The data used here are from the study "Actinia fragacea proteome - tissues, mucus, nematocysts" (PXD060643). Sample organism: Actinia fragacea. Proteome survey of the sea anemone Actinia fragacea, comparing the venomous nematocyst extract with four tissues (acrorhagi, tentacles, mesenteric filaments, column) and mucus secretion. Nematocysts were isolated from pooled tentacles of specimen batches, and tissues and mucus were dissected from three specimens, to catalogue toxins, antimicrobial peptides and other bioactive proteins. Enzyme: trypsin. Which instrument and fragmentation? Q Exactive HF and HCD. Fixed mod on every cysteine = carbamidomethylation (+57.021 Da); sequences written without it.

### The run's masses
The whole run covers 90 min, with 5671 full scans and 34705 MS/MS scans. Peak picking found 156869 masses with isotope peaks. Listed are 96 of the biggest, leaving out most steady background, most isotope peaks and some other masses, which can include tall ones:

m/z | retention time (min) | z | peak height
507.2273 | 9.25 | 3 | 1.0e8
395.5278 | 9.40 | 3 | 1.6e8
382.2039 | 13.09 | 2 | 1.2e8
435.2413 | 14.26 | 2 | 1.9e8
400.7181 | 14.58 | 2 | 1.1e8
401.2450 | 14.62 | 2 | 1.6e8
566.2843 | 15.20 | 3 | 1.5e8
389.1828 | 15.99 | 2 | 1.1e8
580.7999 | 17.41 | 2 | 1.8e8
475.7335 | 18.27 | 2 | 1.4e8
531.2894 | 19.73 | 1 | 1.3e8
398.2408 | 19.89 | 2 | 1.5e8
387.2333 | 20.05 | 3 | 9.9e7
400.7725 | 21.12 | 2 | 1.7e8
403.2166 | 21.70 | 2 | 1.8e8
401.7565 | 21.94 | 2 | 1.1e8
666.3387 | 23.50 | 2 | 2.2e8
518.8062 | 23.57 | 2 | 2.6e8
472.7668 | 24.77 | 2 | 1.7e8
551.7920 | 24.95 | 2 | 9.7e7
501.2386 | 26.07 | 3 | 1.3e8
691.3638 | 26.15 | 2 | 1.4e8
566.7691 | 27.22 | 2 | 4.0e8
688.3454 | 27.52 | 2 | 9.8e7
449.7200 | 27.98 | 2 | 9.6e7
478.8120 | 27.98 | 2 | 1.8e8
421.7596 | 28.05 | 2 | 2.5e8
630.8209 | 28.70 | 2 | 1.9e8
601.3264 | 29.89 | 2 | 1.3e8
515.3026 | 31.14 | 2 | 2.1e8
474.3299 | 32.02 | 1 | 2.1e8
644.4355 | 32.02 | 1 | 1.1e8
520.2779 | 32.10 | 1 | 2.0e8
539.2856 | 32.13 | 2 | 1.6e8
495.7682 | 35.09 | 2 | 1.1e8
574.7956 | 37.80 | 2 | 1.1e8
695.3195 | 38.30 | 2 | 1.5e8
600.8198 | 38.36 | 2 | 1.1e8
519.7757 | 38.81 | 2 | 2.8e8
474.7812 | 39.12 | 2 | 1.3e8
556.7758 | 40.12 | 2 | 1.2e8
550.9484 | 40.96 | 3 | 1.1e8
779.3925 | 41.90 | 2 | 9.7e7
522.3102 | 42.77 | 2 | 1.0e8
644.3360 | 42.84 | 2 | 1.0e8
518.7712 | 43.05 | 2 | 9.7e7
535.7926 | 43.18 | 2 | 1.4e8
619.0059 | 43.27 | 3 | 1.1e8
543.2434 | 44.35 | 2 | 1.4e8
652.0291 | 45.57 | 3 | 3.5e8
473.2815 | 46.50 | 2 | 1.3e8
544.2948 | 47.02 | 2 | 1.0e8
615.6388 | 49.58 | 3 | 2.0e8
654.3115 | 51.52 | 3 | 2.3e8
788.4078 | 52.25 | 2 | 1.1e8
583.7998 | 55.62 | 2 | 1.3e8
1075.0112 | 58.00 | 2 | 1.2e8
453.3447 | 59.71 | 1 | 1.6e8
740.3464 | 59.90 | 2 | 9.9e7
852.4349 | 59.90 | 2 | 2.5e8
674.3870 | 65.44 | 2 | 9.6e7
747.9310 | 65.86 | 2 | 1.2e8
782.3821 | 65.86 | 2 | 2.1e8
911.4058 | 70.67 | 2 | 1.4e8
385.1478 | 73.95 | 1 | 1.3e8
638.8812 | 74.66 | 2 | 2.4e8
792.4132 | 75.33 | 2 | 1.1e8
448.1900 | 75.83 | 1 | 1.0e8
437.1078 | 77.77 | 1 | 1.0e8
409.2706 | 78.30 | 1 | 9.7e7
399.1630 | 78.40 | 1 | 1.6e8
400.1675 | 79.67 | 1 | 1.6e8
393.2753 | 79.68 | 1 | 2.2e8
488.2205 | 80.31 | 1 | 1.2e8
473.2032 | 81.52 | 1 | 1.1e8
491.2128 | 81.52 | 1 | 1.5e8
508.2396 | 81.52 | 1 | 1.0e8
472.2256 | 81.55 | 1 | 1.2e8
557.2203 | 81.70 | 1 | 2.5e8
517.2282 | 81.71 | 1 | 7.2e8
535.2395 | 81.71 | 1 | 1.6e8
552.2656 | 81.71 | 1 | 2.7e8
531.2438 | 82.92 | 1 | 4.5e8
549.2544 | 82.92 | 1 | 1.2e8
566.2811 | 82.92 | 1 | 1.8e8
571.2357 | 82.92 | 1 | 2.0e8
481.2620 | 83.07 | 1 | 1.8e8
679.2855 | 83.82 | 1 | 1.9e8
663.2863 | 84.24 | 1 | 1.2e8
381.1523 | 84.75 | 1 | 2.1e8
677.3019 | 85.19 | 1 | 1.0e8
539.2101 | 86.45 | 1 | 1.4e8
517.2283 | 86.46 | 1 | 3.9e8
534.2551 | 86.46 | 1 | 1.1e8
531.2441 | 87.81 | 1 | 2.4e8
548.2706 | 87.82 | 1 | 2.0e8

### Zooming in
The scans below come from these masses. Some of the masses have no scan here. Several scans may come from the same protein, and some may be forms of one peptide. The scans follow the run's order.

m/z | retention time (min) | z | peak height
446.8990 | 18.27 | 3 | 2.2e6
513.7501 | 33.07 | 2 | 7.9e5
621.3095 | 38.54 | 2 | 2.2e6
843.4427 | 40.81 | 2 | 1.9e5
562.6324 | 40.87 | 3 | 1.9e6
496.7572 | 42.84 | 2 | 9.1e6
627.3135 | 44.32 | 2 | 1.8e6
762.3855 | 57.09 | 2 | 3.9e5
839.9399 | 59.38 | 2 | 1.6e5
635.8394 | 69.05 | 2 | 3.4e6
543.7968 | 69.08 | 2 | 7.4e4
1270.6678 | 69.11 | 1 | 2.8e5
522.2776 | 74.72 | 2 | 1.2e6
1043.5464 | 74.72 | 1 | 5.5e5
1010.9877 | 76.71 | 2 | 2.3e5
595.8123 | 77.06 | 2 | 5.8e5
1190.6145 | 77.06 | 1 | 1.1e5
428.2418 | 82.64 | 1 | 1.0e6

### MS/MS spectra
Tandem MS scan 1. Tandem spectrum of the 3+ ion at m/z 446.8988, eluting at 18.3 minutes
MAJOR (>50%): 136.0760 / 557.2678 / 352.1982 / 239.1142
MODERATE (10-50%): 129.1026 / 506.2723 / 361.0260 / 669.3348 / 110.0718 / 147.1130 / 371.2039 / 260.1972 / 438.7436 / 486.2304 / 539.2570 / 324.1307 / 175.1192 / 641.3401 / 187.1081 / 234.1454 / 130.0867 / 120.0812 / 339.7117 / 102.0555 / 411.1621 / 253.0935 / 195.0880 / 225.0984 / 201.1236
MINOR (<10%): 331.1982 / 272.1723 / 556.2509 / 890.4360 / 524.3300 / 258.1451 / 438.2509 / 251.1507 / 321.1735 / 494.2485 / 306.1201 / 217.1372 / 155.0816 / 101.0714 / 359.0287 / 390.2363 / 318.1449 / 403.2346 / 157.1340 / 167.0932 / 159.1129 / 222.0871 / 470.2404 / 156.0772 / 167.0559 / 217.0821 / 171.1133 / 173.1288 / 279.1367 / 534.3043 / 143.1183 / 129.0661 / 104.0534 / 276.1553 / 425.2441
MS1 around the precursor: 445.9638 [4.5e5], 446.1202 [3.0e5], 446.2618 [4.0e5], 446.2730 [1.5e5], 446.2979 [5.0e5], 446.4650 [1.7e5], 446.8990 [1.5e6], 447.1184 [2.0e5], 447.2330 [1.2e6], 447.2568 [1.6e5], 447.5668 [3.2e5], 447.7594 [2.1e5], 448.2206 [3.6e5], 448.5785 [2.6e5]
Leading candidate: THLPGYIADHSK - 99%
Protein: Peroxiredoxin-5 (LOC116306146, A0A6P8J1R1, Actinia tenebrosa)
Marked peaks: y1 147.11; y2 234.15; y3 371.20; y4 486.23; y5 557.27; y5^2+ 279.14; y8 890.44; y9^2+ 494.25; b2 239.11; b3 352.20; b5 506.27; b6 669.33; y1-H2O 129.10; y1-NH3 130.09; y5-H2O 539.26; a6 641.34; internal PG 155.08; internal HS 225.10; internal HL 251.15; internal DH 253.09; internal PGY 318.14; internal ADH 324.13; internal ADHS 411.16; imm(H) 110.07; imm(Y) 136.08

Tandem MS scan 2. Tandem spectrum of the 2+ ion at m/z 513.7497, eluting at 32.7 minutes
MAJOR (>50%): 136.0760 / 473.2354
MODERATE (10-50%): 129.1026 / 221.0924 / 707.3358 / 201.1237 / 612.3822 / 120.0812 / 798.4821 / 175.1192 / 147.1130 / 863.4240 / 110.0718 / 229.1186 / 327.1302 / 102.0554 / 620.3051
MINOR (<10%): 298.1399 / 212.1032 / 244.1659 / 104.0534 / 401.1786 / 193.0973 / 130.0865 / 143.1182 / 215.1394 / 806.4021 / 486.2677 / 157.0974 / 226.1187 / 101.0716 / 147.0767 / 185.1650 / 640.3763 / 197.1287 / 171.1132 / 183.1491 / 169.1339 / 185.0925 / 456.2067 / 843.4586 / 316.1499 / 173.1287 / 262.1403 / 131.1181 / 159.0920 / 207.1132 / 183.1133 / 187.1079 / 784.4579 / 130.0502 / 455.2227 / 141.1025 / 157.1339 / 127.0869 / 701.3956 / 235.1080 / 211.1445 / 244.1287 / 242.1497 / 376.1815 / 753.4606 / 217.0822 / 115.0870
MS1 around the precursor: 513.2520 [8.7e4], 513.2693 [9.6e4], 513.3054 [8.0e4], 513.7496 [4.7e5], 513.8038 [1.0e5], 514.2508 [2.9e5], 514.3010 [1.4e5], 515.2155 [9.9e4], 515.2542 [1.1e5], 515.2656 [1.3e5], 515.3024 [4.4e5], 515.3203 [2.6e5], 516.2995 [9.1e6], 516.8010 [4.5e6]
Leading candidate: YGVSFPNDK - 99%
Protein: threonine--tRNA ligase (LOC116290783, A0A6P8HM74, Actinia tenebrosa)
Marked peaks: y1 147.11; y2 262.14; y3 376.18; y4 473.24; y5 620.31; y6 707.34; y7 806.40; y8 863.42; b2 221.09; y1-H2O 129.10; y1-NH3 130.09; y2-H2O 244.13; y4-H2O 455.22; y4-NH3 456.21; a2 193.10; internal GV 157.10; internal VS 187.11; internal SF-CO 207.11; internal PN 212.10; internal SF 235.11; internal PND 327.13; imm(F) 120.08; imm(Y) 136.08

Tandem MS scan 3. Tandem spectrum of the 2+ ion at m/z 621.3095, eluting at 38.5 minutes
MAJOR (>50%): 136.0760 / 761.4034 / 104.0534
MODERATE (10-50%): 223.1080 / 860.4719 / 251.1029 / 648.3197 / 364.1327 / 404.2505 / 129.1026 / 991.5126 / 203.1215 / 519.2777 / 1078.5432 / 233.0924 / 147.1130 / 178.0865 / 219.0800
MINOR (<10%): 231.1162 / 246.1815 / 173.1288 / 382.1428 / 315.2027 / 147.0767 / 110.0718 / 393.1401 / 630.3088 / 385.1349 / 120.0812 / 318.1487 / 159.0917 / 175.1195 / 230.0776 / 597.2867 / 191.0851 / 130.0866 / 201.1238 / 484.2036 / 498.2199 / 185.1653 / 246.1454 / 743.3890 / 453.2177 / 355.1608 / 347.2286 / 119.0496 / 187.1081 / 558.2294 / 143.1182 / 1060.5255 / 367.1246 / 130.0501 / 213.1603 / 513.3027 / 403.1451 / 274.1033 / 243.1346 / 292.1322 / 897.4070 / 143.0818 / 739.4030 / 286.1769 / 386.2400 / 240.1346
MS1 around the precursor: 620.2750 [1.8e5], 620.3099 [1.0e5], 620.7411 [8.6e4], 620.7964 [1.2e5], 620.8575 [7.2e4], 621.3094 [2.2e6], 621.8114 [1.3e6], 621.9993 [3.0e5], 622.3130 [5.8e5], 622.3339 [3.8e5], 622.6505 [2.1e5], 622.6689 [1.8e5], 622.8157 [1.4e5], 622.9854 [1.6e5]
Leading candidate: YSMVIEDGTVK - 99%
Protein: Peroxiredoxin-5 (LOC116306146, A0A6P8J1R1, Actinia tenebrosa)
Marked peaks: y1 147.11; y2 246.18; y3 347.23; y4 404.25; y5 519.28; y6 648.32; y7 761.40; y8 860.47; y9 991.51; y10 1078.54; b2 251.10; b3 382.14; y1-H2O 129.10; y1-NH3 130.09; y4-H2O 386.24; y6-H2O 630.31; y7-H2O 743.39; y10-H2O 1060.53; b2-H2O 233.09; b3-H2O 364.13; a2 223.11; internal TV-CO 173.13; internal VI-CO 185.17; internal SM-CO 191.09; internal TV 201.12; internal MV-CO 203.12; internal VI 213.16; internal SM 219.08; internal MV 231.12; internal IE 243.13; internal DGT 274.10; internal SMV 318.15; internal EDGT 403.15; imm(M) 104.05; imm(Y) 136.08

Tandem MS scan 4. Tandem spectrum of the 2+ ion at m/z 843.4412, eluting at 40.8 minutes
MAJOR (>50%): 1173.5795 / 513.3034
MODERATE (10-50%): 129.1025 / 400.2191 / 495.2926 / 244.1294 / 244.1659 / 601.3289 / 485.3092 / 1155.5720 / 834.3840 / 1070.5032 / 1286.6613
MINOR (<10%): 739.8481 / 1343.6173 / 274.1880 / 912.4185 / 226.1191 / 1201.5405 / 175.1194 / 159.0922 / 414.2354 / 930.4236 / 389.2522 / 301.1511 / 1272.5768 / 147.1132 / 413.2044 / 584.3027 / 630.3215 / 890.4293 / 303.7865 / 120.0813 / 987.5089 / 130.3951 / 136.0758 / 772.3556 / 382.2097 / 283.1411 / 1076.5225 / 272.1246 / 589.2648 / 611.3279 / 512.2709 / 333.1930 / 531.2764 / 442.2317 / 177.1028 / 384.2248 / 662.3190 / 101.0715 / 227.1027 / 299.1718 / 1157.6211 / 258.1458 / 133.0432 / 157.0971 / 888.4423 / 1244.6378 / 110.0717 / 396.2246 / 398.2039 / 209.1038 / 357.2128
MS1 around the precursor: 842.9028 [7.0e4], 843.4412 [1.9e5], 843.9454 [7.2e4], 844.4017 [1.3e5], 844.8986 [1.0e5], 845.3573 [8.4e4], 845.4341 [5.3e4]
Leading candidate: VGDKLPSVEVMEGTPK - 99%
Protein: Peroxiredoxin-5 (LOC116306146, A0A6P8J1R1, Actinia tenebrosa)
Marked peaks: y1 147.11; y2 244.17; y5 531.28; y6 662.32; y8 890.43; y10 1076.52; y11 1173.58; y12 1286.66; b2 157.10; b3 272.12; b4 400.22; b5 513.30; y4-H2O 384.22; y11-H2O 1155.57; b4-H2O 382.21; b5-H2O 495.29; a2 129.10; a3 244.13; a5 485.31; internal GDK 301.15; internal DKL 357.21; internal PSVE 413.20; internal GDKL 414.24; internal PSVEV 512.27

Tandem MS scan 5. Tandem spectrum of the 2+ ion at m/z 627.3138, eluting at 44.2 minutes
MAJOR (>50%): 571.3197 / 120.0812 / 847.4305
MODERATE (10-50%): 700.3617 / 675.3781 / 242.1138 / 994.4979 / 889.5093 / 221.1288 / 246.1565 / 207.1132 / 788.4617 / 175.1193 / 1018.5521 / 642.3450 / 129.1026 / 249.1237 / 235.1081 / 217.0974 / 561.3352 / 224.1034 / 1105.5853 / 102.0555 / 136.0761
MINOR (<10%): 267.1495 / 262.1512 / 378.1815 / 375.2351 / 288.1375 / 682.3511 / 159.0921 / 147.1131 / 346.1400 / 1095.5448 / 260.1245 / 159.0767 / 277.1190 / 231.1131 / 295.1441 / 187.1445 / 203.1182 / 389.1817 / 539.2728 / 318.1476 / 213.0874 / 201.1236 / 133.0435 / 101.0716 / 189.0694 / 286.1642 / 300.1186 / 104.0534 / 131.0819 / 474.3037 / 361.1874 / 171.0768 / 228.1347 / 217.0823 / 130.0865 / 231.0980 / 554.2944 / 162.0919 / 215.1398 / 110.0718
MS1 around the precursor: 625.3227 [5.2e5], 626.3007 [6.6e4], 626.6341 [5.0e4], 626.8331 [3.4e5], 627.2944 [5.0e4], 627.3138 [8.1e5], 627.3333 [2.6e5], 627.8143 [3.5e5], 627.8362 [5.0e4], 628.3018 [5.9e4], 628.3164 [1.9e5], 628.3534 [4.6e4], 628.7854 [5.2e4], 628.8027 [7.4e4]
Leading candidate: ASTFFEPVEAR - 99%
Protein: Aminopeptidase (LOC116303099, A0A6P8IPN2, Actinia tenebrosa)
Marked peaks: y1 175.12; y2 246.16; y5 571.32; y5^2+ 286.16; y6 700.36; y7 847.43; y8 994.50; y9 1095.54; b2 159.08; b3 260.12; y5-NH3 554.29; y6-H2O 682.35; y9-H2O^2+ 539.27; b3-H2O 242.11; b4-H2O 389.18; a2 131.08; internal TF-CO 221.13; internal TF-H2O 231.11; internal TF 249.12; internal FF-CO 267.15; internal FE 277.12; internal FF 295.14; imm(E) 102.06; imm(F) 120.08

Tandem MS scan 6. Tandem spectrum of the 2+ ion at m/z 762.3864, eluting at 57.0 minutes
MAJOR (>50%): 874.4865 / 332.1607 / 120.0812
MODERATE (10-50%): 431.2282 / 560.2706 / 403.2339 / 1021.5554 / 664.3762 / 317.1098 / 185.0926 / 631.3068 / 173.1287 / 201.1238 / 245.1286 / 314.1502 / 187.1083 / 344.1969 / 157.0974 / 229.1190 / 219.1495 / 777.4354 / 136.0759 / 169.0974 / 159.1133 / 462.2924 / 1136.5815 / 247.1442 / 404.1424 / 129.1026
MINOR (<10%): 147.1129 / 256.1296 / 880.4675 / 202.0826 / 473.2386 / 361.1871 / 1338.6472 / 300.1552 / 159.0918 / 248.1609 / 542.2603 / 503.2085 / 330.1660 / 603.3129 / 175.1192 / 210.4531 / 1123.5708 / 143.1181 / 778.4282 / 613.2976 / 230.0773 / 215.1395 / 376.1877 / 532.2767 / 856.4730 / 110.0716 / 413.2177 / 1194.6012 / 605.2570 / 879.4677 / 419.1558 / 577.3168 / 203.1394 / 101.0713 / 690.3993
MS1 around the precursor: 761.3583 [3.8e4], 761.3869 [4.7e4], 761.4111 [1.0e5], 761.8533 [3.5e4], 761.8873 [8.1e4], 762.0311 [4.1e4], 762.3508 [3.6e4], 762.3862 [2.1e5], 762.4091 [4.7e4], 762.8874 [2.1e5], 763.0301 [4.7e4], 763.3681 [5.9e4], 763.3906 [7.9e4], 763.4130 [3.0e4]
Leading candidate: VSSNDFPSLDTLTK - 99%
Protein: threonine--tRNA ligase (LOC116290783, A0A6P8HM74, Actinia tenebrosa)
Marked peaks: y1 147.11; y2 248.16; y4 462.29; y5 577.32; y6 690.40; y7 777.44; y8 874.49; y9 1021.56; y10 1136.58; b2 187.11; b5 503.21; y1-H2O 129.10; y8-H2O 856.47; b2-H2O 169.10; b3-H2O 256.13; a2 159.11; internal FPS-H2O 314.15; internal SND 317.11; internal LDT 330.17; internal FPS 332.16; internal SSND 404.14; imm(F) 120.08

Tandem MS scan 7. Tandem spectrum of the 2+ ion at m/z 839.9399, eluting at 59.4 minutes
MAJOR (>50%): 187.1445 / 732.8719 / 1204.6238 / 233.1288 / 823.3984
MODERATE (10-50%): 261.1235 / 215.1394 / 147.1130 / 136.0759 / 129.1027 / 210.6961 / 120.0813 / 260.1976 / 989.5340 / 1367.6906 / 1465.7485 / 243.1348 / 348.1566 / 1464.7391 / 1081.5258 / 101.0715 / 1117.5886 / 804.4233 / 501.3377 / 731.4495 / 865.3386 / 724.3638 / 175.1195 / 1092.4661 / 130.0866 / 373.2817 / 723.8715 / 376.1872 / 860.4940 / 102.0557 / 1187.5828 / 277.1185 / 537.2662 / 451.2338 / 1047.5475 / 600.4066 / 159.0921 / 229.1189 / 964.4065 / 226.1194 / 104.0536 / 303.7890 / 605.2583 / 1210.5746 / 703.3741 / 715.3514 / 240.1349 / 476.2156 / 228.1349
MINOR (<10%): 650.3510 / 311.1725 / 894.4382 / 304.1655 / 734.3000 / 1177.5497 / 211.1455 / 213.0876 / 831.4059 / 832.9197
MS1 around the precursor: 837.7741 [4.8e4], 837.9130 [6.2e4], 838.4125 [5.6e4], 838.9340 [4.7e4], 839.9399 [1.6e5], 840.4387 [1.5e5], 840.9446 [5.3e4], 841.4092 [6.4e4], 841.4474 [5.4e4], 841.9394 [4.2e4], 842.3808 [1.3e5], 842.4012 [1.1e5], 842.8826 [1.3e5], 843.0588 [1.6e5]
Leading candidate: TLPYSQEEMVQIIK - 99%
Protein: RuvB-like helicase (LOC116289581, A0A6P8HIC3, Actinia tenebrosa)
Marked peaks: y1 147.11; y2 260.20; y3 373.28; y4 501.34; y5 600.41; y6 731.45; y7 860.49; y8 989.53; y9 1117.59; y10 1204.62; y11 1367.69; y12 1464.74; y12^2+ 732.87; b2 215.14; y1-H2O 129.10; y1-NH3 130.09; y12-H2O^2+ 723.87; y12-NH3^2+ 724.36; a2 187.14; internal LP 211.15; internal VQ 228.13; internal PY-CO 233.13; internal PY 261.12; internal PYS 348.16; internal PYSQ 476.22; internal PYSQE 605.26; internal PYSQEE 734.30; imm(Q) 101.07; imm(E) 102.06; imm(M) 104.05; imm(Y) 136.08; y12 M+1 1465.75

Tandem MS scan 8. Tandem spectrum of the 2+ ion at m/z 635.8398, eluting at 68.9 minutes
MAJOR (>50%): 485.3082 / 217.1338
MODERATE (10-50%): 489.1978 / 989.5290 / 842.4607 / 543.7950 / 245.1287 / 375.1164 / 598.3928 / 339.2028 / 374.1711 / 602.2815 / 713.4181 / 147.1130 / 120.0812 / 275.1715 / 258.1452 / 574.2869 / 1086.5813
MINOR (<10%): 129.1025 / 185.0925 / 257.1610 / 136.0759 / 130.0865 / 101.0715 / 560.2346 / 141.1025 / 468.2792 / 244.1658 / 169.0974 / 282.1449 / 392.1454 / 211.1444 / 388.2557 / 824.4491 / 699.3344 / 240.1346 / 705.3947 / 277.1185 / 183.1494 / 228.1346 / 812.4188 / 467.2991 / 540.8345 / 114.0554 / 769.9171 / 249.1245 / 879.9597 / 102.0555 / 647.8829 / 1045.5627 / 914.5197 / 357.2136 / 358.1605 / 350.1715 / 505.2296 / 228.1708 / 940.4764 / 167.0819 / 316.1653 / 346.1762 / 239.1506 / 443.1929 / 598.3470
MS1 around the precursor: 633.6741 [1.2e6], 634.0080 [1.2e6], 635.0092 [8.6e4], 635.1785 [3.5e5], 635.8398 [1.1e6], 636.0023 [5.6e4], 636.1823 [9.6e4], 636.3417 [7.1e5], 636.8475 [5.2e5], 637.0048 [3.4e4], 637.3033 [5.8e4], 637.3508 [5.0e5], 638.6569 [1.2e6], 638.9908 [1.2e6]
Leading candidate: [Acetyl]-AAPFEDIPLQK - 99%
Protein: Aminopeptidase (LOC116303099, A0A6P8IPN2, Actinia tenebrosa)
Marked peaks: y1 147.11; y2 275.17; y3 388.26; y4 485.31; y5 598.39; y6 713.42; y6^2+ 357.21; y7 842.46; y8 989.53; y9 1086.58; y9^2+ 543.80; b1 114.06; b2 185.09; b3 282.14; y1-H2O 129.10; y1-NH3 130.09; y2-H2O 257.16; y2-NH3 258.15; y4-H2O 467.30; y4-NH3 468.28; y7-H2O 824.45; b2-H2O 167.08; internal AP-CO 141.10; internal AP 169.10; internal IP-CO 183.15; internal IP 211.14; internal PF-CO 217.13; internal PF 245.13; internal FE-CO 249.12; internal FE 277.12; internal APF 316.17; internal PLQ 339.20; internal EDI 358.16; internal PFE 374.17; internal FED 392.15; internal PFED 489.20; internal FEDI 505.23; internal PFEDI 602.28; internal PFEDIP 699.33; imm(Q) 101.07; imm(E) 102.06; imm(F) 120.08

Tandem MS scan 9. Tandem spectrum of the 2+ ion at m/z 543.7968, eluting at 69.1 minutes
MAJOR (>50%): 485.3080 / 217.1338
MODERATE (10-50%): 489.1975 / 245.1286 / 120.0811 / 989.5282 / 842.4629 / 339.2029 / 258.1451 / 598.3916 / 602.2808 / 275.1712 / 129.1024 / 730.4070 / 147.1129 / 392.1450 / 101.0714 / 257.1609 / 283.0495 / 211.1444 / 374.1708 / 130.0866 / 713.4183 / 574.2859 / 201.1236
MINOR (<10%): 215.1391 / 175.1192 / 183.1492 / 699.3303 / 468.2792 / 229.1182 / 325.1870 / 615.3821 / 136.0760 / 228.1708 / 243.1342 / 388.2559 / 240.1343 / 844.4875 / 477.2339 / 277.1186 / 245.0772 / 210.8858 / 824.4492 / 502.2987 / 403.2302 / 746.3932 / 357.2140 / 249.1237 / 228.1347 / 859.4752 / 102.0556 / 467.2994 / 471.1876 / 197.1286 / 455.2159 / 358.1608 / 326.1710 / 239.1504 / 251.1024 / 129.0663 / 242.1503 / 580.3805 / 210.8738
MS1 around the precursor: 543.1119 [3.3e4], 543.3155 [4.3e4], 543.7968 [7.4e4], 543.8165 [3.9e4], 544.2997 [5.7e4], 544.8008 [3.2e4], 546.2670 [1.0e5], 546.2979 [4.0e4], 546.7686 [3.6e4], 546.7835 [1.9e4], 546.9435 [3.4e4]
Compared with scan 8, this peptide measures about 184.09 Da lighter. The two peak together, so the shorter may have broken off the longer in the ion source. Shared peaks include scan 8's y2, y3, y4, y5, y6, y6^2+, y7 and y8.
Leading candidate: PFEDIPLQK - 99%
Protein: Aminopeptidase (LOC116303099, A0A6P8IPN2, Actinia tenebrosa)
Marked peaks: y1 147.11; y2 275.17; y3 388.26; y4 485.31; y5 598.39; y6 713.42; y6^2+ 357.21; y7 842.46; y8 989.53; b2 245.13; b3 374.17; b4 489.20; b5 602.28; b6 699.33; y1-H2O 129.10; y1-NH3 130.09; y2-H2O 257.16; y2-NH3 258.15; y4-H2O 467.30; y4-NH3 468.28; y7-H2O 824.45; b4-H2O 471.19; a2 217.13; a5 574.29; internal IP-CO 183.15; internal DI-CO 201.12; internal IP 211.14; internal DI 229.12; internal LQ 242.15; internal ED 245.08; internal FE-CO 249.12; internal FE 277.12; internal DIP 326.17; internal PLQ 339.20; internal EDI 358.16; internal FED 392.15; internal EDIP 455.22; imm(Q) 101.07; imm(E) 102.06; imm(F) 120.08

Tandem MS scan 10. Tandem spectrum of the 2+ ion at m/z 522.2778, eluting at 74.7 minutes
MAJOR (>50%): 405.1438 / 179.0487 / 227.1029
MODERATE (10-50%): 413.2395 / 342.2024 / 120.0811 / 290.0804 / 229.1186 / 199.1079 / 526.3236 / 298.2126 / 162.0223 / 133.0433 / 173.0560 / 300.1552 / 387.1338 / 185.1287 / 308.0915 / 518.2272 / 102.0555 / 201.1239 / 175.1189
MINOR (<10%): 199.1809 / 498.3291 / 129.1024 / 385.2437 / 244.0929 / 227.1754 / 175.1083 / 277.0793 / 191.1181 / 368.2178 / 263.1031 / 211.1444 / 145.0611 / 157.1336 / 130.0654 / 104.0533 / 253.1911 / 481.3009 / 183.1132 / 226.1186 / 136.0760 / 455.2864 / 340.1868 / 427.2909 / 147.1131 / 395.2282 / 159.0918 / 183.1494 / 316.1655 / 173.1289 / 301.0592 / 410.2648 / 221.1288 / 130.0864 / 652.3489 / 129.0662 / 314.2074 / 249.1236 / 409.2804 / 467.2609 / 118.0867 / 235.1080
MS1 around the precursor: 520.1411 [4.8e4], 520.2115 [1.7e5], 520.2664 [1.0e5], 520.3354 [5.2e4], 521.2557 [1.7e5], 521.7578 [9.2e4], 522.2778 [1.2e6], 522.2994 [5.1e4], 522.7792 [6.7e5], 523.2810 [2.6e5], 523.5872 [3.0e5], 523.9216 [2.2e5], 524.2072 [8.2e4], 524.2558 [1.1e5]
Leading candidate: LDLIALPEC - 99%
Protein: Aminopeptidase (LOC116303099, A0A6P8IPN2, Actinia tenebrosa)
Marked peaks: y1 179.05; y2 308.09; y3 405.14; y4 518.23; b2 229.12; b3 342.20; b4 455.29; b5 526.32; y2-H2O 290.08; y3-H2O 387.13; a2 201.12; a3 314.21; a4 427.29; a5 498.33; internal IA-CO 157.13; internal LP-CO 183.15; internal IA 185.13; internal PE-CO 199.11; internal LI-CO 199.18; internal LP 211.14; internal PE 227.10; internal LI 227.18; internal LIA 298.21; internal LPE 340.19; internal DLIA 413.24; imm(E) 102.06; imm(C(cam)) 133.04

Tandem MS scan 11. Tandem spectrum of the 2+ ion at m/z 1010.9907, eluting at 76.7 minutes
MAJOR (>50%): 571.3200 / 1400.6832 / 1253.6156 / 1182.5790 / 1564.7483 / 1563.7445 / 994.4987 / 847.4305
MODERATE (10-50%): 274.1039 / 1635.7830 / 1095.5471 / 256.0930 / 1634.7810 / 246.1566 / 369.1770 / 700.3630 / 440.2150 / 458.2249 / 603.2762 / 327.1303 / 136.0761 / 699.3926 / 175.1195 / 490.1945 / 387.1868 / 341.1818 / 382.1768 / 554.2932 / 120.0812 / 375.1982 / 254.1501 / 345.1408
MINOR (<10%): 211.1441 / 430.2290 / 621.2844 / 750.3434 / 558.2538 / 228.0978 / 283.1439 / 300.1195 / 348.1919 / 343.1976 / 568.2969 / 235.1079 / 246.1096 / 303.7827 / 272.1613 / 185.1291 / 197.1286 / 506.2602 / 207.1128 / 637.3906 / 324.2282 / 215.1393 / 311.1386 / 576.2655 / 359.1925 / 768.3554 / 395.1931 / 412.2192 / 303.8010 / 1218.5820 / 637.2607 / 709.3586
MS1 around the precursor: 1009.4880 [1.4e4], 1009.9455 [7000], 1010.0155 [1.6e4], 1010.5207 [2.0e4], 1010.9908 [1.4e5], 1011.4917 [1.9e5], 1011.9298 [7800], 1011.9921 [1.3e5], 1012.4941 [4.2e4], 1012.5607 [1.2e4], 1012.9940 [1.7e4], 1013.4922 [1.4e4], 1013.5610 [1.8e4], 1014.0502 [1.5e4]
Compared with scan 5, this peptide measures about 767.35 Da heavier. The peaks in common include scan 5's y1, y2, y5, y6, y7, y8 and y9.
Leading candidate: DGTIAYFASTFFEPVEAR - 99%
Protein: Aminopeptidase (LOC116303099, A0A6P8IPN2, Actinia tenebrosa)
Marked peaks: y1 175.12; y2 246.16; y3 375.20; y5 571.32; y6 700.36; y7 847.43; y8 994.50; y9 1095.55; y10 1182.58; y11 1253.62; y12 1400.68; y13 1563.74; y14 1634.78; b3 274.10; b4 387.19; b5 458.22; b6 621.28; b7 768.36; y5-NH3 554.29; b3-H2O 256.09; b4-H2O 369.18; b5-H2O 440.22; b6-H2O 603.28; b7-H2O 750.34; a3 246.11; a4 359.19; a5 430.23; internal IA 185.13; internal PV 197.13; internal AY-CO 207.11; internal TI 215.14; internal AY 235.11; internal GTI-H2O 254.15; internal GTI 272.16; internal YF-CO 283.14; internal YF 311.14; internal GTIA 343.20; internal IAY 348.19; internal AYF 382.18; imm(F) 120.08; imm(Y) 136.08; y13 M+1 1564.75; y14 M+1 1635.78

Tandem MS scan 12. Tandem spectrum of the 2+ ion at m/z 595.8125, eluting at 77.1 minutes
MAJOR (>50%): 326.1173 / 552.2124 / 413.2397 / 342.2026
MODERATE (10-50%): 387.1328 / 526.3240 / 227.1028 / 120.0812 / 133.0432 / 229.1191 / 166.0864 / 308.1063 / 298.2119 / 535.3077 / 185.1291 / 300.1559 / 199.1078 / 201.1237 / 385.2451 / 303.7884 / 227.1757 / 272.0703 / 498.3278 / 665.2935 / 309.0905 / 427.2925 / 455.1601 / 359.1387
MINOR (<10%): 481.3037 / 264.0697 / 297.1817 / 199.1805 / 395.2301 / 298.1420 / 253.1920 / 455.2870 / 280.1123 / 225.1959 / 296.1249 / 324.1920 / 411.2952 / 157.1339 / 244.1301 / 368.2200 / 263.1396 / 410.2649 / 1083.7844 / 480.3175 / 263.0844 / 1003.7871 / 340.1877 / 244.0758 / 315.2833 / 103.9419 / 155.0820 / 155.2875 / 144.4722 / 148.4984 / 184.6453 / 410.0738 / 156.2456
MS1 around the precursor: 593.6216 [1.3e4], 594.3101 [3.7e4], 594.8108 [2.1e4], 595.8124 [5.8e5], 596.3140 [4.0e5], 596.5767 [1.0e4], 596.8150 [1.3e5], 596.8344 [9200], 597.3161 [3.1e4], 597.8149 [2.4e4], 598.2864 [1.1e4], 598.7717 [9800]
Relative to scan 10, the neutral mass is about 147.07 Da heavier. The peaks in common include that scan's b2, b3, b4 and b5. Shifted by that mass: that scan's y1 to 326.12 (y2 here), y2 to 455.16 (y3 here), y3 to 552.21 (y4 here), y4 to 665.29 (y5 here).
Leading candidate: LDLIALPECF - 99%
Protein: Aminopeptidase (LOC116303099, A0A6P8IPN2, Actinia tenebrosa)
Marked peaks: y1 166.09; y2 326.12; y3 455.16; y4 552.21; y5 665.29; b2 229.12; b3 342.20; b4 455.29; b5 526.32; y2-H2O 308.11; b3-H2O 324.19; a2 201.12; a4 427.29; a5 498.33; internal IA-CO 157.13; internal IA 185.13; internal PE-CO 199.11; internal LI-CO 199.18; internal PE 227.10; internal LI 227.18; internal LIA 298.21; internal LPE 340.19; internal PEC 387.13; internal LIAL 411.30; internal DLIA 413.24; imm(F) 120.08; imm(C(cam)) 133.04

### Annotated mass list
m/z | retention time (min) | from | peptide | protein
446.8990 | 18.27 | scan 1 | THLPGYIADHSK | Peroxiredoxin-5 (A0A6P8J1R1)
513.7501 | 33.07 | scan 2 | YGVSFPNDK | threonine--tRNA ligase (A0A6P8HM74)
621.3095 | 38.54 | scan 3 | YSMVIEDGTVK | Peroxiredoxin-5 (A0A6P8J1R1)
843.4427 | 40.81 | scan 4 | VGDKLPSVEVMEGTPK | Peroxiredoxin-5 (A0A6P8J1R1)
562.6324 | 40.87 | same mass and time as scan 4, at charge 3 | VGDKLPSVEVMEGTPK | Peroxiredoxin-5 (A0A6P8J1R1)
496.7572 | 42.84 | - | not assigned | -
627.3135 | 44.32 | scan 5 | ASTFFEPVEAR | Aminopeptidase (A0A6P8IPN2)
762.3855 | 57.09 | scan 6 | VSSNDFPSLDTLTK | threonine--tRNA ligase (A0A6P8HM74)
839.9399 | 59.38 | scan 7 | TLPYSQEEMVQIIK | RuvB-like helicase (A0A6P8HIC3)
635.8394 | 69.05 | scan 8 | [Acetyl]-AAPFEDIPLQK | Aminopeptidase (A0A6P8IPN2)
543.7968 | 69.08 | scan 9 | PFEDIPLQK | Aminopeptidase (A0A6P8IPN2)
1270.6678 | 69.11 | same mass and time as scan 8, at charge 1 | [Acetyl]-AAPFEDIPLQK | Aminopeptidase (A0A6P8IPN2)
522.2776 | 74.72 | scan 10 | LDLIALPEC | Aminopeptidase (A0A6P8IPN2)
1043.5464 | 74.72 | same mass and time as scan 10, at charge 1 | LDLIALPEC | Aminopeptidase (A0A6P8IPN2)
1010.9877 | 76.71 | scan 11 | DGTIAYFASTFFEPVEAR | Aminopeptidase (A0A6P8IPN2)
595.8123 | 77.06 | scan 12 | LDLIALPECF | Aminopeptidase (A0A6P8IPN2)
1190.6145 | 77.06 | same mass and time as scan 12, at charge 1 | LDLIALPECF | Aminopeptidase (A0A6P8IPN2)
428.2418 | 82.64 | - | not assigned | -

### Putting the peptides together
- Scans 1, 3 and 4: 3 peptides of Peroxiredoxin-5 (LOC116306146, A0A6P8J1R1, Actinia tenebrosa). These scans cover residues 38-53, 83-94 and 159-169 of its 192 residues.
- Scans 2 and 6: 2 peptides of threonine--tRNA ligase (LOC116290783, A0A6P8HM74, Actinia tenebrosa). These scans cover residues 222-235 and 326-334 of its 751 residues.
- Scans 5, 8, 9, 10, 11 and 12: 6 peptides of Aminopeptidase (LOC116303099, A0A6P8IPN2, Actinia tenebrosa). These scans cover residues 2-12, 215-232 and 350-359 of its 778 residues.